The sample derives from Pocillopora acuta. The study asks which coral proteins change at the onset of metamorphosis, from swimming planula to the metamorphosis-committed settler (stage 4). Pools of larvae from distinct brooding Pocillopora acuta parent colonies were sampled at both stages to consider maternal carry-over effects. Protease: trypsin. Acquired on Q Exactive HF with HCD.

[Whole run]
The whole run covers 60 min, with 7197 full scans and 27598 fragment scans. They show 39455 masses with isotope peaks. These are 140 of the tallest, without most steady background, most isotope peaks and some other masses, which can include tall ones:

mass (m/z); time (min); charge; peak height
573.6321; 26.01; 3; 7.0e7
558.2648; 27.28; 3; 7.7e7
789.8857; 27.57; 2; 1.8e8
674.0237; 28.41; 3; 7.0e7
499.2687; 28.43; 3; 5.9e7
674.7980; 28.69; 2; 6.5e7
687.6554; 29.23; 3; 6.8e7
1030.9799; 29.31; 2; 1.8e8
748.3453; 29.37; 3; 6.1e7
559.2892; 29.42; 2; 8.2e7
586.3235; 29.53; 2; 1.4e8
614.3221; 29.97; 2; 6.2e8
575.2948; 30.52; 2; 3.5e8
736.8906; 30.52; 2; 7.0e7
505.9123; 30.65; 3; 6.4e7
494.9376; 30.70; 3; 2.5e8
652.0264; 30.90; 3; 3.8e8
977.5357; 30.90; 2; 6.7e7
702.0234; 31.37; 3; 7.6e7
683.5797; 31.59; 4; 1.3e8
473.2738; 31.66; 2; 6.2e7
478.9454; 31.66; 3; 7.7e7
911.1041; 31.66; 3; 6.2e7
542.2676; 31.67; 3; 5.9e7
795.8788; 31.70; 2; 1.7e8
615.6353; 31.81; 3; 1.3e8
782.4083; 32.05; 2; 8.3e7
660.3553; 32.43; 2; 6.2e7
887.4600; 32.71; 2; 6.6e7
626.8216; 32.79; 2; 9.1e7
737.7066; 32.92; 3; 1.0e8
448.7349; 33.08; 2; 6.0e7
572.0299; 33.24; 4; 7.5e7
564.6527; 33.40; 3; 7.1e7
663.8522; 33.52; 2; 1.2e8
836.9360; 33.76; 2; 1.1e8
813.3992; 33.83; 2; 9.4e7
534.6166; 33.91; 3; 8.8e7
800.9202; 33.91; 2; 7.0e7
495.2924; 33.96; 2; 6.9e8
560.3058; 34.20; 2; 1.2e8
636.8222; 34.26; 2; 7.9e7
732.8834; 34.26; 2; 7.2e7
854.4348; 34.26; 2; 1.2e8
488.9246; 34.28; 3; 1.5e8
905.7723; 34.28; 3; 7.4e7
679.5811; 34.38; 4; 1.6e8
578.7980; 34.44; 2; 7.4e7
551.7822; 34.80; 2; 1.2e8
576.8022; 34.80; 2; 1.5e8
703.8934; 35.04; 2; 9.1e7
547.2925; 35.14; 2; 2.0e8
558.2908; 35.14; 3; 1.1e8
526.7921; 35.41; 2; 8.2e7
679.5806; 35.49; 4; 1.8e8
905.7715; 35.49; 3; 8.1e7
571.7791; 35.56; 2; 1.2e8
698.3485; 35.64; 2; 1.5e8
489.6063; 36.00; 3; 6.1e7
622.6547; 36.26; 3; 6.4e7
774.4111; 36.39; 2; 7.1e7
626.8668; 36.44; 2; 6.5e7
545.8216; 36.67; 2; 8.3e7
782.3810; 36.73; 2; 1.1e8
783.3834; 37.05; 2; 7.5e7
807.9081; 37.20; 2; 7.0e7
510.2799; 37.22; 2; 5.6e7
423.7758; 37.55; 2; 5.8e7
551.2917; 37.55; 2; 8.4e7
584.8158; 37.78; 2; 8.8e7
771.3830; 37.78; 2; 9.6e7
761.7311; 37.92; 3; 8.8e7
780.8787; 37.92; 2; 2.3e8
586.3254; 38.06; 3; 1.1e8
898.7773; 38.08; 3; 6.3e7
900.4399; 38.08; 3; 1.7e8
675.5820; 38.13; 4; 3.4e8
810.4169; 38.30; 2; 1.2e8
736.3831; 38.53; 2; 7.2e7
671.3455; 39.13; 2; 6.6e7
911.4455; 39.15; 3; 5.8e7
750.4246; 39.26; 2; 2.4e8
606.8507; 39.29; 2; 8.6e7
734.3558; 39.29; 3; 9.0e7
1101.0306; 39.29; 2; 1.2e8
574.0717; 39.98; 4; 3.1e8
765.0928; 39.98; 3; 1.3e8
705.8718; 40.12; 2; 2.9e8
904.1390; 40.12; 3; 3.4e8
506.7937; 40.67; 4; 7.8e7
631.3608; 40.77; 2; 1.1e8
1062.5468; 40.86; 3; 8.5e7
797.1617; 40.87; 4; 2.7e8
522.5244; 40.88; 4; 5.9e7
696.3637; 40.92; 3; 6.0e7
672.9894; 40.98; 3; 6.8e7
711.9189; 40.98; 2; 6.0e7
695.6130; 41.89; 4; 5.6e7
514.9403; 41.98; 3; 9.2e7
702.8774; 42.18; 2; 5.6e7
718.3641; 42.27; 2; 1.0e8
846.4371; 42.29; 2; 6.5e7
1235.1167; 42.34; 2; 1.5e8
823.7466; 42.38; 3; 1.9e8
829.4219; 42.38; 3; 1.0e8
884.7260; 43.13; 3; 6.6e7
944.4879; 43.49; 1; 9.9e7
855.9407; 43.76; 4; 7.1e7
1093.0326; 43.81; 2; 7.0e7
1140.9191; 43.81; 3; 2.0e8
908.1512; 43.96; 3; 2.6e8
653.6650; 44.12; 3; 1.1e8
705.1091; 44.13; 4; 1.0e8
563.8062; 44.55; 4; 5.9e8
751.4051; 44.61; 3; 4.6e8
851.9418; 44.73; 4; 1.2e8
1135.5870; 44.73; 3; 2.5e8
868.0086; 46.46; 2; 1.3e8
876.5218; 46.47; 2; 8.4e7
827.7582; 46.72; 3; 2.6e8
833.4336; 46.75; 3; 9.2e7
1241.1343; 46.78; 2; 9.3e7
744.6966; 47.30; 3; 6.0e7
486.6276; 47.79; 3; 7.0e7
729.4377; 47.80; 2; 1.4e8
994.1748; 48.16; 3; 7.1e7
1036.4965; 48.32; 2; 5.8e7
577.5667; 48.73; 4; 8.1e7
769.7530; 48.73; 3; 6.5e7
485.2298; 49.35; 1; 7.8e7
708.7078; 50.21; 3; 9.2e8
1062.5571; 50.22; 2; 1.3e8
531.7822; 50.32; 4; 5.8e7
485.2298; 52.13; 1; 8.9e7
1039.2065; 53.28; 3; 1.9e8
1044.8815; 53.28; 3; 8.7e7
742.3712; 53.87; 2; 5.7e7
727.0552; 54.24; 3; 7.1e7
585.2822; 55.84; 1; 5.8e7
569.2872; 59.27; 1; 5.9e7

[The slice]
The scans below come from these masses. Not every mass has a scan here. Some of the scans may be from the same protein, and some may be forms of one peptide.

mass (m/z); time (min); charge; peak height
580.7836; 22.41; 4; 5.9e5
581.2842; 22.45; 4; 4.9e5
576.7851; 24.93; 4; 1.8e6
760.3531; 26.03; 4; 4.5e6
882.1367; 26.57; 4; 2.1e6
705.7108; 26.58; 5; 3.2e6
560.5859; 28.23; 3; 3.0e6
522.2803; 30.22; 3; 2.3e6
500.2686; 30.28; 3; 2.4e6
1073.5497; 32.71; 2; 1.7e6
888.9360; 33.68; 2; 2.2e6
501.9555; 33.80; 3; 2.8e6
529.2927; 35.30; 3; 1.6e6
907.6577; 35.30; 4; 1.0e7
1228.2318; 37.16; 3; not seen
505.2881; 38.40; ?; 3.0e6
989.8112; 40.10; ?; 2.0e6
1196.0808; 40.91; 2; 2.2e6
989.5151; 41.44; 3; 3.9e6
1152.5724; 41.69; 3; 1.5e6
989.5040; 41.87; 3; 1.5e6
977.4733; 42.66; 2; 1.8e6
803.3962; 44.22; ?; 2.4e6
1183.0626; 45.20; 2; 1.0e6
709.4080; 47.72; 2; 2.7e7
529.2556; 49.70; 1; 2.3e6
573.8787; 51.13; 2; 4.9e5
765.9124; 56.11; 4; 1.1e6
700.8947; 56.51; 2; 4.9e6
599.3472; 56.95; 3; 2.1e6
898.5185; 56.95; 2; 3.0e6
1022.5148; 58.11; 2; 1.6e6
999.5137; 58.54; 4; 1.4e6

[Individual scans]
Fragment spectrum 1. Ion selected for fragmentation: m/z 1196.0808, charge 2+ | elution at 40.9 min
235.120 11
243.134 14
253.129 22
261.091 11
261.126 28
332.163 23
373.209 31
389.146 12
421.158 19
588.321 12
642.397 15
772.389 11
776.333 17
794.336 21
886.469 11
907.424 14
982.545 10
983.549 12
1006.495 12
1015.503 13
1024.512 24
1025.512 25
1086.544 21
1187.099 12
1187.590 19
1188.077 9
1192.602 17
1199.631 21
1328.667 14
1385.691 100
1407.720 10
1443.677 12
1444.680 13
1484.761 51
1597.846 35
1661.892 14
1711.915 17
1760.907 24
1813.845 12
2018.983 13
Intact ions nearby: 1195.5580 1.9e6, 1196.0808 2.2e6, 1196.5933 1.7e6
Ions assigned: y3 +PEK at 373.21; y5 +RI at 642.40; y7 +ED at 886.47; y8 +E at 1015.50; y9 +A at 1086.54; y10 +L at 1199.63; y11 +E at 1328.67; y12 +G at 1385.69; y13 +V at 1484.76; y14 +L at 1597.85; y15 +Y at 1760.91; b2 +EL at 243.13; b6 at 794.34; b7 +L at 907.42; b8 +V at 1006.50; b17 at 2018.98; b6-H2O at 776.33; p-H2O++ at 1187.10; p-NH3++ at 1187.59; ME internal at 261.09; MEQ internal at 389.15
Call: ELMEQYLVGELAEEDRIPEK
Chance of being right: 0.90

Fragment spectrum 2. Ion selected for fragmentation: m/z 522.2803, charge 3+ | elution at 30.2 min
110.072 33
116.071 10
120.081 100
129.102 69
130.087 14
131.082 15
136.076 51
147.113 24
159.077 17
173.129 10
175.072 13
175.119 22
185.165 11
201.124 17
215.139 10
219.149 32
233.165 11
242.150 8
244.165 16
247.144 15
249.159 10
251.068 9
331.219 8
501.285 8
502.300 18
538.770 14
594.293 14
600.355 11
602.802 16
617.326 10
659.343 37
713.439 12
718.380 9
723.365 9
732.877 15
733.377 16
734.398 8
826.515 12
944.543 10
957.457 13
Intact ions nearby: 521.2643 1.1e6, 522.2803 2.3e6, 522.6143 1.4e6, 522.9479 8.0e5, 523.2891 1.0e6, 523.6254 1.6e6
Ions assigned: y1 +R at 175.12; y2 +R at 331.22; y9++ at 538.77; y10++ +Q at 602.80; y11++ +L at 659.34; y12++ +F at 732.88; b2 +VF at 247.14; y10-NH3++ at 594.29; a2 at 219.15; FLQL internal at 502.30; immonium F at 120.08; y12++ iso1 at 733.38
Call: VFLQLSVDSEDRR isolated at M+1
Chance of being right: 0.99

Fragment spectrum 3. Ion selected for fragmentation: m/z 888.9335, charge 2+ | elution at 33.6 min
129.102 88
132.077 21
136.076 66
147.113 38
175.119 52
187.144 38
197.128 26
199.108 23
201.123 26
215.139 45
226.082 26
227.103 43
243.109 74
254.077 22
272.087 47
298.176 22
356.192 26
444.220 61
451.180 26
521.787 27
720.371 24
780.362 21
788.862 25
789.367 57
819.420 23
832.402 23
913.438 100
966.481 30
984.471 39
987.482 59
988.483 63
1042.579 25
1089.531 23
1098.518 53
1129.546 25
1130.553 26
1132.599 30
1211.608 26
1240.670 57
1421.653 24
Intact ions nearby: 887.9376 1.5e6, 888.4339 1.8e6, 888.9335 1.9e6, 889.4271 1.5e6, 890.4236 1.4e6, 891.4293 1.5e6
Ions assigned: y1 +K at 147.11; y7 at 819.42; y8 +F at 966.48; y9 +Y at 1129.55; y11 +EY at 1421.65; b2 +NQ at 243.11; b3 +I at 356.19; y1-H2O at 129.10; b2-NH3 at 226.08; immonium Y at 136.08; y9 iso1 at 1130.55
Call: NQIEYYFSEQNLTK
Chance of being right: 0.90

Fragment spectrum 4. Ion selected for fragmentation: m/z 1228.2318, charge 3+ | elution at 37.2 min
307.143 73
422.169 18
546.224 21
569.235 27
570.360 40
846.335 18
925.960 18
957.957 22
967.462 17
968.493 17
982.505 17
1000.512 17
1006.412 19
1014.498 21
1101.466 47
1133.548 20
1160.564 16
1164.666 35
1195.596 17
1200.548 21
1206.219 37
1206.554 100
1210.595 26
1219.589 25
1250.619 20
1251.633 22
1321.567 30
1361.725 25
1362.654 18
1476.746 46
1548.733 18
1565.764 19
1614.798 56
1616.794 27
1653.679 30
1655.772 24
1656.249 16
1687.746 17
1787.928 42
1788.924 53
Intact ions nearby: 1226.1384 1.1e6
Ions assigned: y2 +C(+57.02)K at 307.14; y3 +D at 422.17; y4 +F at 569.24; y6 +NY at 846.34; y9 +PSA at 1101.47; y13 at 1653.68; b13 at 1361.73; b14 +D at 1476.75; b18++ at 957.96; b19++ +I at 1014.50; b22++ +YQT at 1210.60; b30++ at 1687.75; b16-CH4SO at 1616.79; p-CH4SO+++ at 1206.22; p-CH4SO+++ iso1 at 1206.55
Call: RPYGVGLLVAGYDDM(+15.99)GPHIYQTC(+57.02)PSANYFDC(+57.02)K isolated at M+2
Chance of being right: 0.80
Other contenders: RPYGVGLLVAGYDDMGP(+15.99)HIYQTC(+57.02)PSANYFDC(+57.02)K isolated at M+2, 0.05; another sequence or form, 0.15
Too few site-determining ions to place the modification firmly.

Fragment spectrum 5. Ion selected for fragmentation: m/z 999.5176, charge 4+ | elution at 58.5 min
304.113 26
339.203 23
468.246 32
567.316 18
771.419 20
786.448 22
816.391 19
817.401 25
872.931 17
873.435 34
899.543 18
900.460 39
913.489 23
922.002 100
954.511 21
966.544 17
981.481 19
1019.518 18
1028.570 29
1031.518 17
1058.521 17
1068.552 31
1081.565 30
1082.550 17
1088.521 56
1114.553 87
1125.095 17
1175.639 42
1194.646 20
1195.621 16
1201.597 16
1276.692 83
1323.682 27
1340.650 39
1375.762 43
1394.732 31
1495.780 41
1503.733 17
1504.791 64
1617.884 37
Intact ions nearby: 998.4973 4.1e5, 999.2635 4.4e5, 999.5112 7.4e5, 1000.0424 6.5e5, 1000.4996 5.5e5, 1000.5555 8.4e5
Ions assigned: nothing assigned
Call: unassigned

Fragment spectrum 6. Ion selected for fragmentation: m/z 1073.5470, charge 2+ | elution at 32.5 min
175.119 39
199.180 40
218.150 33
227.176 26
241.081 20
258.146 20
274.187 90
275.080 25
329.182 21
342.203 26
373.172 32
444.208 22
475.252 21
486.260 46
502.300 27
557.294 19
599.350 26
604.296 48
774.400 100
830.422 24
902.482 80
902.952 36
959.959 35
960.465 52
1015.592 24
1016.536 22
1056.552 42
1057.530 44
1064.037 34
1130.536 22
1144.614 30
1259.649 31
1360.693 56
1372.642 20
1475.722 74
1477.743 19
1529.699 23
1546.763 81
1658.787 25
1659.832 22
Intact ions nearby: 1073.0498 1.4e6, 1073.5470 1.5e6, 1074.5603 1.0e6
Ions assigned: y2 +AK at 218.15; y4 +QE at 475.25; y5 +E at 604.30; y7 +GI at 774.40; y8 +K at 902.48; y9 +I at 1015.59; y10 +E at 1144.61; y11 +D at 1259.65; y12 +T at 1360.69; y13 +D at 1475.72; y14 +A at 1546.76; y15 +L at 1659.83; y15++ at 830.42; y18++ +DSG at 959.96; b2 +LL at 227.18; b3 +D at 342.20; b5 +SG at 486.26; b6 +L at 599.35; b11 at 1130.54; y3-H2O at 329.18; a2 at 199.18; p-H2O++ at 1064.04; SGL internal at 258.15; LDSG internal at 373.17; y18++ iso1 at 960.47
Call: LLDSGLADTDEIKGIEQEAK isolated at M+1
Chance of being right: 0.99

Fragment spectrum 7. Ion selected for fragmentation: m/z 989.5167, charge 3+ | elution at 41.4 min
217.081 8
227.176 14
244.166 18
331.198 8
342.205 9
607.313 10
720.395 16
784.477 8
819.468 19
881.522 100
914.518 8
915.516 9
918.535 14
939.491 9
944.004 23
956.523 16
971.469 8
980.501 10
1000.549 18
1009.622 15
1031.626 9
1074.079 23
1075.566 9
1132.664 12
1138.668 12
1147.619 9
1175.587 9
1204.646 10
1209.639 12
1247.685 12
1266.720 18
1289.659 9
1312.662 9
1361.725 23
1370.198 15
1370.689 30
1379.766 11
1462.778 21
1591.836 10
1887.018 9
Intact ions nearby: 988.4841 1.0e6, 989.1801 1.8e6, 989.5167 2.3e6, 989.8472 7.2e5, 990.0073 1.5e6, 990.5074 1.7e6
Ions assigned: y7 at 784.48; y8 +P at 881.52; y9 +K at 1009.62; y10 +E at 1138.67; y11 +Q at 1266.72; y16 at 1887.02; y16++ at 944.00; y17++ +I at 1000.55; y18++ +F at 1074.08; y19++ +F at 1147.62; y20++ +N at 1204.65; y22++ +TD at 1312.66; y23++ +D at 1370.20; b2 +LI at 227.18; b3 +D at 342.21; DT internal at 217.08; y23++ iso1 at 1370.69
Call: LIDTDNFFIYENTIQEKPPQGIITR isolated at M+1
Chance of being right: 0.99

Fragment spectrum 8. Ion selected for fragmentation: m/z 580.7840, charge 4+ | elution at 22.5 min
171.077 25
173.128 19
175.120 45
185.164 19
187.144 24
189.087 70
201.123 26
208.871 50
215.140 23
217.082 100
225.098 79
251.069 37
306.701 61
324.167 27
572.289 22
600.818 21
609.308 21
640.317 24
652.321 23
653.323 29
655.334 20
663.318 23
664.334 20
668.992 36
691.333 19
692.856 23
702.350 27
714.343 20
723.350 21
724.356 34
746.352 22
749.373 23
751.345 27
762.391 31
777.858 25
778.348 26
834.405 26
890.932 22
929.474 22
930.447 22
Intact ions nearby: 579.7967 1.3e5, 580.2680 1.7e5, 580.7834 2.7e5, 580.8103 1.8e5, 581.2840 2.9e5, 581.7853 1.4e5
Ions assigned: y6 at 724.36; y13++ at 777.86; y14++ +I at 834.41; y15++ +L at 890.93; y17+++ +SH at 668.99; b2 +SE at 217.08; b6 at 653.32; b8 +IY at 929.47; a2 at 189.09; VSH internal at 324.17
Call: SEVSHLIYHADTDKDTM(+15.99)LTK
Chance of being right: 0.90

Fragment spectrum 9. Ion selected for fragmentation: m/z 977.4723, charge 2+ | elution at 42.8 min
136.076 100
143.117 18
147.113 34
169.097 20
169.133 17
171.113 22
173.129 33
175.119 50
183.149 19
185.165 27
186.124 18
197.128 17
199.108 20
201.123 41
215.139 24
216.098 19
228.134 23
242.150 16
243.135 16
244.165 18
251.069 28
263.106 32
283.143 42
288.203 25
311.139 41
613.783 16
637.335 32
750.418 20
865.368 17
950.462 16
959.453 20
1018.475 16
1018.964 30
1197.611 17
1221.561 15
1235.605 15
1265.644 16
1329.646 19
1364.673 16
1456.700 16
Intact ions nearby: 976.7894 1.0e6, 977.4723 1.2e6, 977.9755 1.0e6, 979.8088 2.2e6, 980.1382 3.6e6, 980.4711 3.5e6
Ions assigned: y1 +K at 147.11; y6 at 637.34; y7 +I at 750.42; y12 at 1329.65; b2 +YF at 311.14; y2-NH3 at 201.12; a2 at 283.14; immonium Y at 136.08
Call: YFVSQGFEM(+15.99)VIGQSFAK
Chance of being right: 0.90

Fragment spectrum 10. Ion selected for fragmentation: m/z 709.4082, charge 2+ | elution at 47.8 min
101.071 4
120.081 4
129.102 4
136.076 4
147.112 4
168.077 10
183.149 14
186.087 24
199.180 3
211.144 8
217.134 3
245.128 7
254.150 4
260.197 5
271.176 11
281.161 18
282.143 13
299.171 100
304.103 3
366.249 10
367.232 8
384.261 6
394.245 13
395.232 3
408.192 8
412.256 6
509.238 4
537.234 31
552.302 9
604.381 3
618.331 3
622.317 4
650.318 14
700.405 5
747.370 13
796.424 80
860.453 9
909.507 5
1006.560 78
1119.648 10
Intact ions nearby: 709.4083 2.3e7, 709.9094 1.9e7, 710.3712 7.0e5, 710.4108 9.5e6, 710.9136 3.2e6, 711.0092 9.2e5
Ions assigned: y1 +K at 147.11; y2 +I at 260.20; y4 +YE at 552.30; y6 +PF at 796.42; y7 +I at 909.51; y8 +P at 1006.56; y9 +I at 1119.65; b2 +QG at 186.09; b3 +L at 299.17; b4 +I at 412.26; y1-H2O at 129.10; b2-H2O at 168.08; b3-H2O at 281.16; b3-NH3 at 282.14; b4-H2O at 394.25; b4-NH3 at 395.23; b6-H2O at 604.38; a1 at 101.07; a3 at 271.18; a4 at 384.26; p-H2O++ at 700.41; IP-CO internal at 183.15; IP internal at 211.14; PF-CO internal at 217.13; PF internal at 245.13; PFY internal at 408.19; PFYE internal at 537.23; PIPFY internal at 618.33; PFYEI internal at 650.32; PIPFYE internal at 747.37; immonium F at 120.08; immonium Y at 136.08
Call: QGLIPIPFYEIK
Chance of being right: 0.99

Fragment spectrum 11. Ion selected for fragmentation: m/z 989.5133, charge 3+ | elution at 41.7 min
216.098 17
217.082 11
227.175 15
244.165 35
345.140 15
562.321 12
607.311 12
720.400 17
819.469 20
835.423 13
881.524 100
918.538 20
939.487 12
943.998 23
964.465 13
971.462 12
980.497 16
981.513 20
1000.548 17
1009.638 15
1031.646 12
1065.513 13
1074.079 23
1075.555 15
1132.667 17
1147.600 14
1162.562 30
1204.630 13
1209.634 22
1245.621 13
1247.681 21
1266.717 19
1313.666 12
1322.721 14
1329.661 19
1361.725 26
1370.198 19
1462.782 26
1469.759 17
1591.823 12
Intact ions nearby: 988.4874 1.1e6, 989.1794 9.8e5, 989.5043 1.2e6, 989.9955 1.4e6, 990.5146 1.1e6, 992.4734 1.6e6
Ions assigned: y8 at 881.52; y11 +QEK at 1266.72; y16++ at 944.00; y17++ +I at 1000.55; y18++ +F at 1074.08; y19++ +F at 1147.60; y20++ +N at 1204.63; y23++ +DTD at 1370.20; b2 +LI at 227.18; ENT internal at 345.14
Call: LIDTDNFFIYENTIQEKPPQGIITR isolated at M+1
Chance of being right: 0.90

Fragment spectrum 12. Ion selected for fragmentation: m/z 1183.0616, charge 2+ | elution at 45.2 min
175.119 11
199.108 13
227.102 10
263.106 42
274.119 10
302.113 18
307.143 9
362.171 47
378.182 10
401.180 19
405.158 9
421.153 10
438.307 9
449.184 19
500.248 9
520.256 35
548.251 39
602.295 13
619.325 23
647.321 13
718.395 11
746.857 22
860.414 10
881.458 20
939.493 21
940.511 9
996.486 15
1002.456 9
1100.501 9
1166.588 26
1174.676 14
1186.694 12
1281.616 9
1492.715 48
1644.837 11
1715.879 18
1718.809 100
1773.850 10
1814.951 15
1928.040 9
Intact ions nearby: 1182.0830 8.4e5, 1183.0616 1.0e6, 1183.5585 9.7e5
Ions assigned: y2 +C(+57.02)K at 307.14; y3 +A at 378.18; y5 +QL at 619.33; y6 +V at 718.40; y7 +Y at 881.46; y8 +D at 996.49; y10 +GL at 1166.59; y11 +D at 1281.62; y13 +PN at 1492.72; y13++ at 746.86; y15 +PE at 1718.81; b3 +VFD at 362.17; b4 +W at 548.25; b5 +V at 647.32; y5-NH3 at 602.30; a4 at 520.26; PE-CO internal at 199.11; PE internal at 227.10; DW-CO internal at 274.12; DW internal at 302.11; DWV internal at 401.18; FDW internal at 449.18
Call: VFDWVPEPNDGLDYVQLAC(+57.02)K
Chance of being right: 0.99

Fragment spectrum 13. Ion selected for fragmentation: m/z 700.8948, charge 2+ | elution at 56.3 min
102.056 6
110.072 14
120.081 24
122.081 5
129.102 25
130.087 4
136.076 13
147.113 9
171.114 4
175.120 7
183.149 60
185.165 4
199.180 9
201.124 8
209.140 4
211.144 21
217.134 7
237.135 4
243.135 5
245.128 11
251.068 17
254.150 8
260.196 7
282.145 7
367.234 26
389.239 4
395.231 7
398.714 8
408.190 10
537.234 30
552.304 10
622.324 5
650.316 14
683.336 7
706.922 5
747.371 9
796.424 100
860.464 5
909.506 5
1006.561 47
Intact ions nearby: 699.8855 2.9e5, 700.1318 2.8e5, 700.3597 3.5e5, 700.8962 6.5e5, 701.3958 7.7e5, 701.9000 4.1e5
Compared with scan 10, this peptide measures about 17.03 Da lighter. The peaks in common include that scan's y1, y2, y4, y6, y7 and y8. Shifted by that mass: scan 10's b3 to 282.15, b4 to 395.23.
Ions assigned: y1 +K at 147.11; y2 +I at 260.20; y3 +E at 389.24; y4 +Y at 552.30; y6 +PF at 796.42; y6++ at 398.71; y7 +I at 909.51; y8 +P at 1006.56; b3 +(-17.03)-QGL at 282.15; b4 +I at 395.23; y1-H2O at 129.10; y1-NH3 at 130.09; a3 at 254.15; a4 at 367.23; GL internal at 171.11; IP-CO internal at 183.15; IP internal at 211.14; PF-CO internal at 217.13; EI internal at 243.14; PF internal at 245.13; PFY internal at 408.19; PFYE internal at 537.23; PFYEI internal at 650.32; PIPFYE internal at 747.37; immonium E at 102.06; immonium F at 120.08; immonium Y at 136.08
Call: (-17.03)-QGLIPIPFYEIK
Chance of being right: 0.99

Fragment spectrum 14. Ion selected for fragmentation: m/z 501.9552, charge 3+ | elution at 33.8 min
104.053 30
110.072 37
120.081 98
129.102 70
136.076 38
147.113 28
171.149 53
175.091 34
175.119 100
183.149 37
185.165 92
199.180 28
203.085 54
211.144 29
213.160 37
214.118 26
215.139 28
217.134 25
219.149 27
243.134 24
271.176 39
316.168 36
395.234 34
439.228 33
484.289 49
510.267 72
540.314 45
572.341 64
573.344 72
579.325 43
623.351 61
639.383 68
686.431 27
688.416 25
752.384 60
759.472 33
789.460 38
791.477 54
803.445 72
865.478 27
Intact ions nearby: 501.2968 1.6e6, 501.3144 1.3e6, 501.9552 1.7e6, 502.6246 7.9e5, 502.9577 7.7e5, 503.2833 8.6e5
Ions assigned: y1 +R at 175.12; y3 +TY at 439.23; y4 +A at 510.27; y5 +L at 623.35; y7 +LE at 865.48; b5++ at 214.12; b6 +I at 540.31; b7 +V at 639.38; immonium Y at 136.08
Call: SGKGPIVLELATYR
Chance of being right: 0.99

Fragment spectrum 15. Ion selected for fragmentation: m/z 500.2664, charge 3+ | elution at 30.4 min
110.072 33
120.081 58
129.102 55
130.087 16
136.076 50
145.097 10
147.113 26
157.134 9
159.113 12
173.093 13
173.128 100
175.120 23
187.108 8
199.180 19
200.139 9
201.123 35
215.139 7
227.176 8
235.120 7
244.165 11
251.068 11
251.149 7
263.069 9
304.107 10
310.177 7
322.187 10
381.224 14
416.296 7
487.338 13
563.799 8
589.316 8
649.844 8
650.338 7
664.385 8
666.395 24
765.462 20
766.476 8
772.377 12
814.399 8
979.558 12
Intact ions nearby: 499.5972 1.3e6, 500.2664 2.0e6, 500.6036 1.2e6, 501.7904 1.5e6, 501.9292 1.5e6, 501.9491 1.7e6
Ions assigned: y1 +K at 147.11; y2 +P at 244.17; y3++ +E at 187.11; b10++ at 563.80; y1-H2O at 129.10; y1-NH3 at 130.09
Call: QAATIEQRDLEPK
Chance of being right: 0.85
Other contenders: PHMRAYRFVGHK, 0.05
Another sequence also explains some of the peaks.

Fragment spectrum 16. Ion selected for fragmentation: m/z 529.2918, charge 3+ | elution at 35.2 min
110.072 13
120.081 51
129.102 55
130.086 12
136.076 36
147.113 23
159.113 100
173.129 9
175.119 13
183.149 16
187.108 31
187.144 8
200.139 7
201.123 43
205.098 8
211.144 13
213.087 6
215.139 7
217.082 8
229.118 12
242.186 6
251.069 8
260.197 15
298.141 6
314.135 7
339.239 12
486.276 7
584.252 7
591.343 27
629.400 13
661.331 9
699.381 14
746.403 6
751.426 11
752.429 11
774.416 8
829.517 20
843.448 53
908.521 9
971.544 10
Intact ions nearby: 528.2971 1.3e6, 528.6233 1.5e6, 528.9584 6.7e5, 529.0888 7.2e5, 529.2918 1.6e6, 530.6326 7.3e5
Ions assigned: y1 +K at 147.11; y2 +I at 260.20; y7 at 843.45; y8 +K at 971.54; y8++ at 486.28; y10++ +PL at 591.34; y12++ +TD at 699.38; b2 +SV at 187.11; y1-H2O at 129.10; y1-NH3 at 130.09; y2-H2O at 242.19; a2 at 159.11; VT-CO internal at 173.13; PL-CO internal at 183.15; VT internal at 201.12; PL internal at 211.14; DP internal at 213.09; TD internal at 217.08; TDP internal at 314.14; PLK internal at 339.24
Call: SVTDPLKPLEDEIK isolated at M+2
Chance of being right: 0.99

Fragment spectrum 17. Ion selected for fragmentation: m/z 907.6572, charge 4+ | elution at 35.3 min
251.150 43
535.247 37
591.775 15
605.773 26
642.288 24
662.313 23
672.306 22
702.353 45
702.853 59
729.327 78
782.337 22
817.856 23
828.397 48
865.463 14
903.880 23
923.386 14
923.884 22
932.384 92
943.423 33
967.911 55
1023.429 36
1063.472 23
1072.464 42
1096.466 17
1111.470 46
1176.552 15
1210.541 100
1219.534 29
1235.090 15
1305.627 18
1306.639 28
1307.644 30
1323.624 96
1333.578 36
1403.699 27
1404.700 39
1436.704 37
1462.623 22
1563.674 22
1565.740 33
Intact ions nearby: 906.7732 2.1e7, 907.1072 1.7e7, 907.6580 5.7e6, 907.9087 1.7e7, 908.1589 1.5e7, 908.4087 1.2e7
Ions assigned: y5 at 535.25; y6 +H at 672.31; y7 +G at 729.33; y8 +V at 828.40; y9 +D at 943.42; y10 +E at 1072.46; y11 +F at 1219.53; y12 +N at 1333.58; y13 +E at 1462.62; y14 +T at 1563.67; y14++ at 782.34; y15++ +A at 817.86; y17++ +GD at 903.88; y18++ +G at 932.38; y19++ +A at 967.91; y21++ +EQ at 1096.47; b5 at 642.29; b10 at 1111.47; b11 +V at 1210.54; b11++ at 605.77; b12 +L at 1323.62; b12++ at 662.31; b13 +L at 1436.70; b14 +E at 1565.74; y18-H2O++ at 923.39; y18-NH3++ at 923.88; y20-NH3++ at 1023.43
Call: FLDEHPGGEEVLLEQAGGDATENFEDVGHSSDAR
Chance of being right: 0.99

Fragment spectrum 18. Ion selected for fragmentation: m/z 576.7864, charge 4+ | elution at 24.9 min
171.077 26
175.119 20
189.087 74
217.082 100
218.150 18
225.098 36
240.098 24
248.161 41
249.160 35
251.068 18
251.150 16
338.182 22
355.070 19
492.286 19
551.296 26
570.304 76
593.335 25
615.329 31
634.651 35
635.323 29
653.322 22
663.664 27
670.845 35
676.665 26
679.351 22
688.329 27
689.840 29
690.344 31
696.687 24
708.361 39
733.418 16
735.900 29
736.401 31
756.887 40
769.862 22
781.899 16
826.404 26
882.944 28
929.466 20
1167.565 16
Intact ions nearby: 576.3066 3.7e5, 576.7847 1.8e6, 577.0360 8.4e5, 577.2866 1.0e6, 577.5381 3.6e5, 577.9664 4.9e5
Relative to scan 8, this peptide measures about 15.99 Da lighter. Shared peaks include that scan's b2, b6 and b8. Shifted by that mass, divided by the ion's charge: that scan's y6 to 708.36, y13++ to 769.86, y14++ to 826.40, y15++ to 882.94, y17+++ to 663.66.
Ions assigned: y2 +TK at 248.16; y4 +ML at 492.29; y5 +T at 593.34; y6 +D at 708.36; y10 at 1167.57; y12++ +HA at 688.33; y13++ +Y at 769.86; y14++ +I at 826.40; y15++ +L at 882.94; y16+++ +H at 634.65; y17+++ +S at 663.66; y18+++ +V at 696.69; b2 +SE at 217.08; b6 at 653.32; b8 +IY at 929.47; y6-H2O at 690.34; a2 at 189.09; SH internal at 225.10; HL internal at 251.15; SHL internal at 338.18
Call: SEVSHLIYHADTDKDTMLTK
Chance of being right: 0.99

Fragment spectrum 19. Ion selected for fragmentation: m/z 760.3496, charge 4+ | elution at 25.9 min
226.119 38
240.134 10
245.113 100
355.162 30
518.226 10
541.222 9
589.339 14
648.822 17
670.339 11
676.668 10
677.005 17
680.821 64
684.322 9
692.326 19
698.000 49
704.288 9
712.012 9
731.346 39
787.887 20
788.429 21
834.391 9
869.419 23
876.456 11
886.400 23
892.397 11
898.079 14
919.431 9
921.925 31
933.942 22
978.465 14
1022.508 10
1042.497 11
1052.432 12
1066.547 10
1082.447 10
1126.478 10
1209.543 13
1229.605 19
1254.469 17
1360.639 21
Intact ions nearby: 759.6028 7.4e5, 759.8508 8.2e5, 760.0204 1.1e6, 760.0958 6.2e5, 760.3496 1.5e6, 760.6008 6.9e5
Ions assigned: y6 at 684.32; y16++ at 886.40; y17++ +A at 921.93; y18++ +L at 978.47; y19++ +Q at 1042.50; b8 at 1082.45; b12-CH4SO at 1360.64
Call: M(+15.99)KEQYEEQLASAEEERESAVSEAYSK isolated at M+1
Chance of being right: 0.60
Other contenders: another sequence or form, 0.40

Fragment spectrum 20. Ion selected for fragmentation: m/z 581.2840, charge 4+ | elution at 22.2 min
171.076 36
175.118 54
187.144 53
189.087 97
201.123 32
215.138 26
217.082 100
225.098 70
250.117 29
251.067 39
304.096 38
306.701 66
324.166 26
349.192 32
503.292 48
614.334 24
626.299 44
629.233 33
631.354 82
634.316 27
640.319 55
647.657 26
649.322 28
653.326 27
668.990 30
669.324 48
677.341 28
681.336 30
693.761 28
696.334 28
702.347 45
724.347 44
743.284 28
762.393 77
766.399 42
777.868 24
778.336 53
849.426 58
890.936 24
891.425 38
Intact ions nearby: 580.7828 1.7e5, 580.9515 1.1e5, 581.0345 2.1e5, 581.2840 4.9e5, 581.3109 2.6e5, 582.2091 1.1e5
Ions assigned: y6 at 724.35; y12++ at 696.33; y13++ +Y at 777.87; y15++ +LI at 890.94; y17+++ +SH at 668.99; b2 +SE at 217.08; b6 at 653.33; b7 +I at 766.40; a2 at 189.09; VSH internal at 324.17; y17+++ iso1 at 669.32
Call: SEVSHLIYHADTDKDTM(+15.99)LTK isolated at M+2
Chance of being right: 0.80
Other contenders: another sequence or form, 0.20

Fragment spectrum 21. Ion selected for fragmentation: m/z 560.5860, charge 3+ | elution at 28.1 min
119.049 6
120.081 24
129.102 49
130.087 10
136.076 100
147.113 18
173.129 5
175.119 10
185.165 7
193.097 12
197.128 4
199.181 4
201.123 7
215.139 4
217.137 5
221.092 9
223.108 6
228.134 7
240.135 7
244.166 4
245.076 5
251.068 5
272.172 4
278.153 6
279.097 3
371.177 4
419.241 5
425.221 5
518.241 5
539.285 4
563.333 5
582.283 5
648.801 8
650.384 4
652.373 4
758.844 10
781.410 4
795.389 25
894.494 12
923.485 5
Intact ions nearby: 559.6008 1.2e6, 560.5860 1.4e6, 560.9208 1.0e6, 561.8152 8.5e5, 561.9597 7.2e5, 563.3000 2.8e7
Ions assigned: y1 +K at 147.11; y2 +M at 278.15; y3 +F at 425.22; y6 +PC(+57.02)I at 795.39; y7 +K at 923.49; y10++ +DEE at 648.80; y12++ +GY at 758.84; b2 +YG at 221.09; y1-H2O at 129.10; y1-NH3 at 130.09; y9-H2O++ at 582.28; a2 at 193.10; DE internal at 245.08; YD internal at 279.10; PC(+57.02)I internal at 371.18; PC(+57.02)IF internal at 518.24; immonium F at 120.08; immonium Y at 136.08
Call: YGYDEEKPC(+57.02)IFMK
Chance of being right: 0.99

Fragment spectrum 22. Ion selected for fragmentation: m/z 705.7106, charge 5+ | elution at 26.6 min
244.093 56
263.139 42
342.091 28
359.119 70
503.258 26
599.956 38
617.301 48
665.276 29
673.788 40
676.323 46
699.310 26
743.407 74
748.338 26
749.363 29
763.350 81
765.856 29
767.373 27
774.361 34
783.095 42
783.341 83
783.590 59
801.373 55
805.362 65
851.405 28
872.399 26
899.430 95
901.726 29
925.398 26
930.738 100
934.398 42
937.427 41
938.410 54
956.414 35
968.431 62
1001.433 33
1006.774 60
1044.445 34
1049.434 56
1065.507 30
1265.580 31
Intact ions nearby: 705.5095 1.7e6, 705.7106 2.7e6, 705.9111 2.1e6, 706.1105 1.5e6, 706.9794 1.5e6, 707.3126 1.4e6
Ions assigned: y9 at 1065.51; y11 +AE at 1265.58; y22+++ at 901.73; y23+++ +S at 930.74; y24+++ +L at 968.43; y25+++ +D at 1006.77; b2 +VY at 263.14
Call: VYDQDLSEEEHFKEEEHNAEYDHDAFLGK isolated at M+1
Chance of being right: 0.80
Other contenders: VYDQDLSEEEHFKEEEHN(+0.98)AEYDHDAFLGK, 0.05
Deamidation and a 13C precursor both add about 1 Da.

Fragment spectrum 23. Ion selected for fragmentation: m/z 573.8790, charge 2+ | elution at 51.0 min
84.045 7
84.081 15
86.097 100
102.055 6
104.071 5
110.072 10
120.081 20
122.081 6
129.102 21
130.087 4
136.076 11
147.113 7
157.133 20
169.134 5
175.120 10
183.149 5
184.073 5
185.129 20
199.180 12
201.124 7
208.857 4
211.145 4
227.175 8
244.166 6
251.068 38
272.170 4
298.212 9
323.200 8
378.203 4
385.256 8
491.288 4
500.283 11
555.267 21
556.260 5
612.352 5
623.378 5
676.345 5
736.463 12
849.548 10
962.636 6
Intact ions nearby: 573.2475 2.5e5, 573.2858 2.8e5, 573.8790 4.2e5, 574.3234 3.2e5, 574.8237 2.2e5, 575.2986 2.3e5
Ions assigned: y1 +K at 147.11; y5 at 623.38; y6 +L at 736.46; y7 +L at 849.55; y8 +L at 962.64; b2 +AL at 185.13; b3 +L at 298.21; y1-H2O at 129.10; y1-NH3 at 130.09; a2 at 157.13; LL-CO internal at 199.18; LL internal at 227.18; LTY internal at 378.20; LLTY internal at 491.29; immonium K-NH3 at 84.08; immonium L/I at 86.10; immonium Y at 136.08
Call: ALLLLTYLVK
Chance of being right: 0.99

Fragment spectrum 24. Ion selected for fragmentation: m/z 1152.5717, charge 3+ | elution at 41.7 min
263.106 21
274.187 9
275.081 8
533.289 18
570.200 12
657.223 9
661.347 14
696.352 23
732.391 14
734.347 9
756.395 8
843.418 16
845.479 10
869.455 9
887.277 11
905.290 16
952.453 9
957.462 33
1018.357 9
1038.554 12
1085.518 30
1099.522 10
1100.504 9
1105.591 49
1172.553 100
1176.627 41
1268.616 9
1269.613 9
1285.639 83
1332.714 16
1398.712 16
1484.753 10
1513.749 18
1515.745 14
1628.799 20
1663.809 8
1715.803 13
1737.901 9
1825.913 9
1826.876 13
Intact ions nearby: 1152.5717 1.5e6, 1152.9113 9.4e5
Ions assigned: y6 at 661.35; y7 +A at 732.39; y8 +L at 845.48; y10 +PY at 1105.59; y11 +A at 1176.63; y13 +GV at 1332.71; y16 +SDE at 1663.81; y17 +Y at 1826.88; b2 +NC(+57.02) at 275.08; b14 at 1515.75
Call: NC(+57.02)SISVVGKDQDLVIYSDEGVAPYLAGIDQTK isolated at M+1
Chance of being right: 0.90

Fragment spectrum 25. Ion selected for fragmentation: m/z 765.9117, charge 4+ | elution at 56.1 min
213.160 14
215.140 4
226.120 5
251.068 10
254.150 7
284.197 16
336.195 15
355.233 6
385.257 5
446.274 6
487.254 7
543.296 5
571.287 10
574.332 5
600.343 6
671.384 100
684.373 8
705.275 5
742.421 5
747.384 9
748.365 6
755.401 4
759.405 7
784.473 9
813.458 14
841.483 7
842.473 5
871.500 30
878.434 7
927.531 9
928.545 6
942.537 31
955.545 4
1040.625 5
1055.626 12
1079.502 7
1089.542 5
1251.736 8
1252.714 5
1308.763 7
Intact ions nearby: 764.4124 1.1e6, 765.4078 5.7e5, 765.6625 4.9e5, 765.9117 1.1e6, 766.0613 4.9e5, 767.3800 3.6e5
Ions assigned: y4 at 446.27; y5 +Q at 574.33; y6 +P at 671.38; y6++ at 336.20; y7 +L at 784.47; y8 +S at 871.50; y9 +A at 942.54; y10 +I at 1055.63; y12 +PV at 1251.74; y13 +G at 1308.76; y16++ +PGY at 813.46; b2 +LV at 213.16; b3 +A at 284.20; b4 +A at 355.23; b8 at 841.48; PQ internal at 226.12; GPV internal at 254.15; PLFE internal at 487.25; PGYGPV internal at 571.29; PLFEL internal at 600.34
Call: LVAAPLFELYDNSPGYGPVIASLPQALSR isolated at M+2
Chance of being right: 0.85
Other contenders: LVAAPLFELYDN(+0.98)SPGYGPVIASLPQALSR isolated at M+1, 0.10
Deamidation and a 13C precursor both add about 1 Da.

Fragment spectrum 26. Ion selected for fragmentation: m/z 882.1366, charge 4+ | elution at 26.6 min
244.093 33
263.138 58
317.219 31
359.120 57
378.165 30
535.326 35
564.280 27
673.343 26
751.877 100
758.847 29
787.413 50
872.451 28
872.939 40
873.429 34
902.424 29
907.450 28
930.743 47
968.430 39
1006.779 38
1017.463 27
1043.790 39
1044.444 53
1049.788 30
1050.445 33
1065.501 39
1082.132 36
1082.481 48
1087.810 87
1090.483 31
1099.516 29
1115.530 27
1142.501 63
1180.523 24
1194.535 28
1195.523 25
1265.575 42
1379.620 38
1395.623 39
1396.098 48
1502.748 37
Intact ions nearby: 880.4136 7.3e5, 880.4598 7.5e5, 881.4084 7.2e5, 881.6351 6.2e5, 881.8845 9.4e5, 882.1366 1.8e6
Ions assigned: y3 +LGK at 317.22; y5 +AF at 535.33; y7 +HD at 787.41; y8 +D at 902.42; y9 +Y at 1065.50; y10 +E at 1194.54; y11 +A at 1265.58; y12 +N at 1379.62; y13++ +H at 758.85; y23++ at 1395.62; y23+++ at 930.74; y24+++ +L at 968.43; y25+++ +D at 1006.78; y27+++ +DQ at 1087.81; b2 +VY at 263.14; b3 +D at 378.17; DQ internal at 244.09; DQD internal at 359.12
Call: VYDQDLSEEEHFKEEEHNAEYDHDAFLGK isolated at M+2
Chance of being right: 0.95

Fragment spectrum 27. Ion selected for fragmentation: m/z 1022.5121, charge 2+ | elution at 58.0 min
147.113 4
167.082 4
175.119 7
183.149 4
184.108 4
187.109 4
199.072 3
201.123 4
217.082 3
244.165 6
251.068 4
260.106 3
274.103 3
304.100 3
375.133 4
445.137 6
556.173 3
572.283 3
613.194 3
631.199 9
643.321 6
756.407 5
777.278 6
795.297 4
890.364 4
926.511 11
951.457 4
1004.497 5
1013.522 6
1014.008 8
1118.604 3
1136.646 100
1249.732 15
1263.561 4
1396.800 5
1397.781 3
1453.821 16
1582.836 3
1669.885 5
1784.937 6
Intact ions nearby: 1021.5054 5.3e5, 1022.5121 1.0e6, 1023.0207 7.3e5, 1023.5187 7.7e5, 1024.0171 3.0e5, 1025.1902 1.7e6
Ions assigned: y1 +R at 175.12; y4 +SFY at 572.28; y5 +A at 643.32; y6 +I at 756.41; y8 +GL at 926.51; y10 +PI at 1136.65; y11 +I at 1249.73; y12 +F at 1396.80; y13 +G at 1453.82; y15 +SE at 1669.89; y16 +D at 1784.94; b2 +QM at 260.11; b3 +D at 375.13; b7 at 795.30; b4-NH3 at 445.14; b6-NH3 at 631.20; b8-H2O at 890.36; p-NH3++ at 1014.01; SE-H2O internal at 199.07; SE internal at 217.08; SEG internal at 274.10
Call: QMDSEGFIPIGLIASFYR
Chance of being right: 0.99

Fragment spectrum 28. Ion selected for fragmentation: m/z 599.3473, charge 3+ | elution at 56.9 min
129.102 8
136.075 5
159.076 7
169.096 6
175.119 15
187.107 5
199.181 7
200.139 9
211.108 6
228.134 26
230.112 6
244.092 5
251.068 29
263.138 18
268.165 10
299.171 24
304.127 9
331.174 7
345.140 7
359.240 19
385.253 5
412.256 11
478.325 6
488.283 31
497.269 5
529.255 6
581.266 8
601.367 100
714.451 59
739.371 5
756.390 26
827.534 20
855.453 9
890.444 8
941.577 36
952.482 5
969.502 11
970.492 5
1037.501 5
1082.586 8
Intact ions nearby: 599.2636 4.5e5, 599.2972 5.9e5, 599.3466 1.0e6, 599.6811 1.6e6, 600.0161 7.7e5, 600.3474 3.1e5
Ions assigned: y1 +R at 175.12; y3 +AL at 359.24; y4 +E at 488.28; y5 +L at 601.37; y6 +I at 714.45; y7 +L at 827.53; y8 +N at 941.58; b2 +VQ at 228.13; b3 +A at 299.17; b4 +L at 412.26; b7 +TQD at 756.39; b8 +V at 855.45; b9 +N at 969.50; b10 +L at 1082.59; b2-NH3 at 211.11; b9-NH3 at 952.48; a2 at 200.14; TQ internal at 230.11; QD internal at 244.09; TQD internal at 345.14
Call: VQALTQDVNLILEALR
Chance of being right: 0.99

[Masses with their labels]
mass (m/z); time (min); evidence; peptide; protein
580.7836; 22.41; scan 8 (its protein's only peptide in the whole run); SEVSHLIYHADTDKDTM(+15.99)LTK; Reticulocalbin-3 (A0A3M6V2D2) (rests on one peptide)
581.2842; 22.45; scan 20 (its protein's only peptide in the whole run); SEVSHLIYHADTDKDTM(+15.99)LTK isolated at M+2 (uncertain); Reticulocalbin-3 (A0A3M6V2D2), if the peptide is right (rests on one peptide)
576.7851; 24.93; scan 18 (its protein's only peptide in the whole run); SEVSHLIYHADTDKDTMLTK; Reticulocalbin-3 (A0A3M6V2D2) (rests on one peptide)
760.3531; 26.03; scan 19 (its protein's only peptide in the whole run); M(+15.99)KEQYEEQLASAEEERESAVSEAYSK isolated at M+1 (uncertain); peptidylprolyl isomerase (A0A3M6U0W1), if the peptide is right (rests on one peptide)
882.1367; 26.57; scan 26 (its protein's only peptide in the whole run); VYDQDLSEEEHFKEEEHNAEYDHDAFLGK isolated at M+2; Reticulocalbin-3 (A0A3M6V2D2) (rests on one peptide)
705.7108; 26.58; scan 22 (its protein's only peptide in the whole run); VYDQDLSEEEHFKEEEHNAEYDHDAFLGK isolated at M+1 (uncertain); Reticulocalbin-3 (A0A3M6V2D2) (rests on one peptide)
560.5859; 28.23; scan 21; YGYDEEKPC(+57.02)IFMK; Sodium/potassium-transporting ATPase subunit beta (A0A3M6TNE4)
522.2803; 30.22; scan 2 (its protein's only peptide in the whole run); VFLQLSVDSEDRR isolated at M+1; Fibrillin-1 (A0A3M6UYT4) (rests on one peptide)
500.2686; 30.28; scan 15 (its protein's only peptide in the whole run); QAATIEQRDLEPK; CDK5 regulatory subunit-associated protein 3 (A0A3M6T908) (rests on one peptide)
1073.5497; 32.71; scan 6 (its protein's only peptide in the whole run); LLDSGLADTDEIKGIEQEAK isolated at M+1; Pyruvate dehydrogenase E1 component subunit alpha (A0A3M6UH40) (rests on one peptide)
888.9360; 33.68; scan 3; NQIEYYFSEQNLTK; HTH La-type RNA-binding domain-containing protein (A0A3M6TTZ9)
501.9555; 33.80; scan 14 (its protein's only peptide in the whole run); SGKGPIVLELATYR; Pyruvate dehydrogenase E1 component subunit alpha (A0A3M6UH40) (rests on one peptide)
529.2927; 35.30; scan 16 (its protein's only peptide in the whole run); SVTDPLKPLEDEIK isolated at M+2; Titin (A0AAU9Y4J0) (rests on one peptide)
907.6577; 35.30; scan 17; FLDEHPGGEEVLLEQAGGDATENFEDVGHSSDAR; Cytochrome b5 (A0A3M6U6V7)
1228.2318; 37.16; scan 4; RPYGVGLLVAGYDDM(+15.99)GPHIYQTC(+57.02)PSANYFDC(+57.02)K isolated at M+2 (site uncertain); Proteasome subunit alpha type (A0A3M6UX03)
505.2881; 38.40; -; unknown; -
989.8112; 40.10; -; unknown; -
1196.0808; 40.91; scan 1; ELMEQYLVGELAEEDRIPEK; Cytochrome b5 (A0A3M6U6V7)
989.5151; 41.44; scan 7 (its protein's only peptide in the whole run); LIDTDNFFIYENTIQEKPPQGIITR isolated at M+1; Fibrillin-1 (A0A3M6UYT4) (rests on one peptide)
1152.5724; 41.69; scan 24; NC(+57.02)SISVVGKDQDLVIYSDEGVAPYLAGIDQTK isolated at M+1; Proteasome subunit alpha type (A0A3M6UX03)
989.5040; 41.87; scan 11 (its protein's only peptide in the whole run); LIDTDNFFIYENTIQEKPPQGIITR isolated at M+1; Fibrillin-1 (A0A3M6UYT4) (rests on one peptide)
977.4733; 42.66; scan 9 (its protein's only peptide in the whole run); YFVSQGFEM(+15.99)VIGQSFAK; Aspartate aminotransferase (A0A3M6UMV2) (rests on one peptide)
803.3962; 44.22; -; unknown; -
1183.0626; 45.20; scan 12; VFDWVPEPNDGLDYVQLAC(+57.02)K; Sodium/potassium-transporting ATPase subunit beta (A0A3M6TNE4)
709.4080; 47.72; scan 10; QGLIPIPFYEIK; Sodium/potassium-transporting ATPase subunit beta (A0A3M6TNE4)
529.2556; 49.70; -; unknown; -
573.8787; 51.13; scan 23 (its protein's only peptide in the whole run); ALLLLTYLVK; ENTH domain-containing protein (A0A3M6UGA0) (rests on one peptide)
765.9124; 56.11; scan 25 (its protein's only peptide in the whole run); LVAAPLFELYDNSPGYGPVIASLPQALSR isolated at M+2; Cleavage and polyadenylation specificity factor subunit 5 (A0A3M6UCT8) (rests on one peptide)
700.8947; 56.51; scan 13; (-17.03)-QGLIPIPFYEIK; Sodium/potassium-transporting ATPase subunit beta (A0A3M6TNE4)
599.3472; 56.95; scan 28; VQALTQDVNLILEALR; HTH La-type RNA-binding domain-containing protein (A0A3M6TTZ9)
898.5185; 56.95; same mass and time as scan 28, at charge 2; VQALTQDVNLILEALR; HTH La-type RNA-binding domain-containing protein (A0A3M6TTZ9)
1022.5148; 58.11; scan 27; QMDSEGFIPIGLIASFYR; HTH La-type RNA-binding domain-containing protein (A0A3M6TTZ9)
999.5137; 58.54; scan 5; unknown; -

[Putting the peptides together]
- Scans 1 and 17: 2 peptides of Cytochrome b5 (pdam_00014784, A0A3M6U6V7, Pocillopora damicornis). These scans cover residues 39-92 of its 133 residues.
- Scans 2, 7 and 11: 2 peptides of Fibrillin-1 (pdam_00014477, A0A3M6UYT4, Pocillopora damicornis). These scans cover residues 2996-3020 and 3091-3103 of its 3270 residues.
- Scans 3, 27 and 28: 3 peptides of HTH La-type RNA-binding domain-containing protein (pdam_00012560, A0A3M6TTZ9, Pocillopora damicornis). These scans cover residues 322-335 and 342-375 of its 1088 residues.
- Scans 4 and 24: 2 peptides of Proteasome subunit alpha type (pdam_00000203, A0A3M6UX03, Pocillopora damicornis). These scans cover residues 126-157 and 209-240 of its 270 residues.
- Scans 6 and 14: 2 peptides of Pyruvate dehydrogenase E1 component subunit alpha (pdam_00020215, A0A3M6UH40, Pocillopora damicornis). These scans cover residues 277-290 and 326-345 of its 393 residues.
- Scans 8, 18, 22 and 26: 2 peptides of Reticulocalbin-3 (pdam_00004487, A0A3M6V2D2, Pocillopora damicornis). These scans cover residues 32-60 and 570-589 of its 617 residues. Scan 20 may belong here too.
- Scans 10, 12, 13 and 21: 3 peptides of Sodium/potassium-transporting ATPase subunit beta (pdam_00001774, A0A3M6TNE4, Pocillopora damicornis). These scans cover residues 94-105, 167-179 and 183-202 of its 284 residues.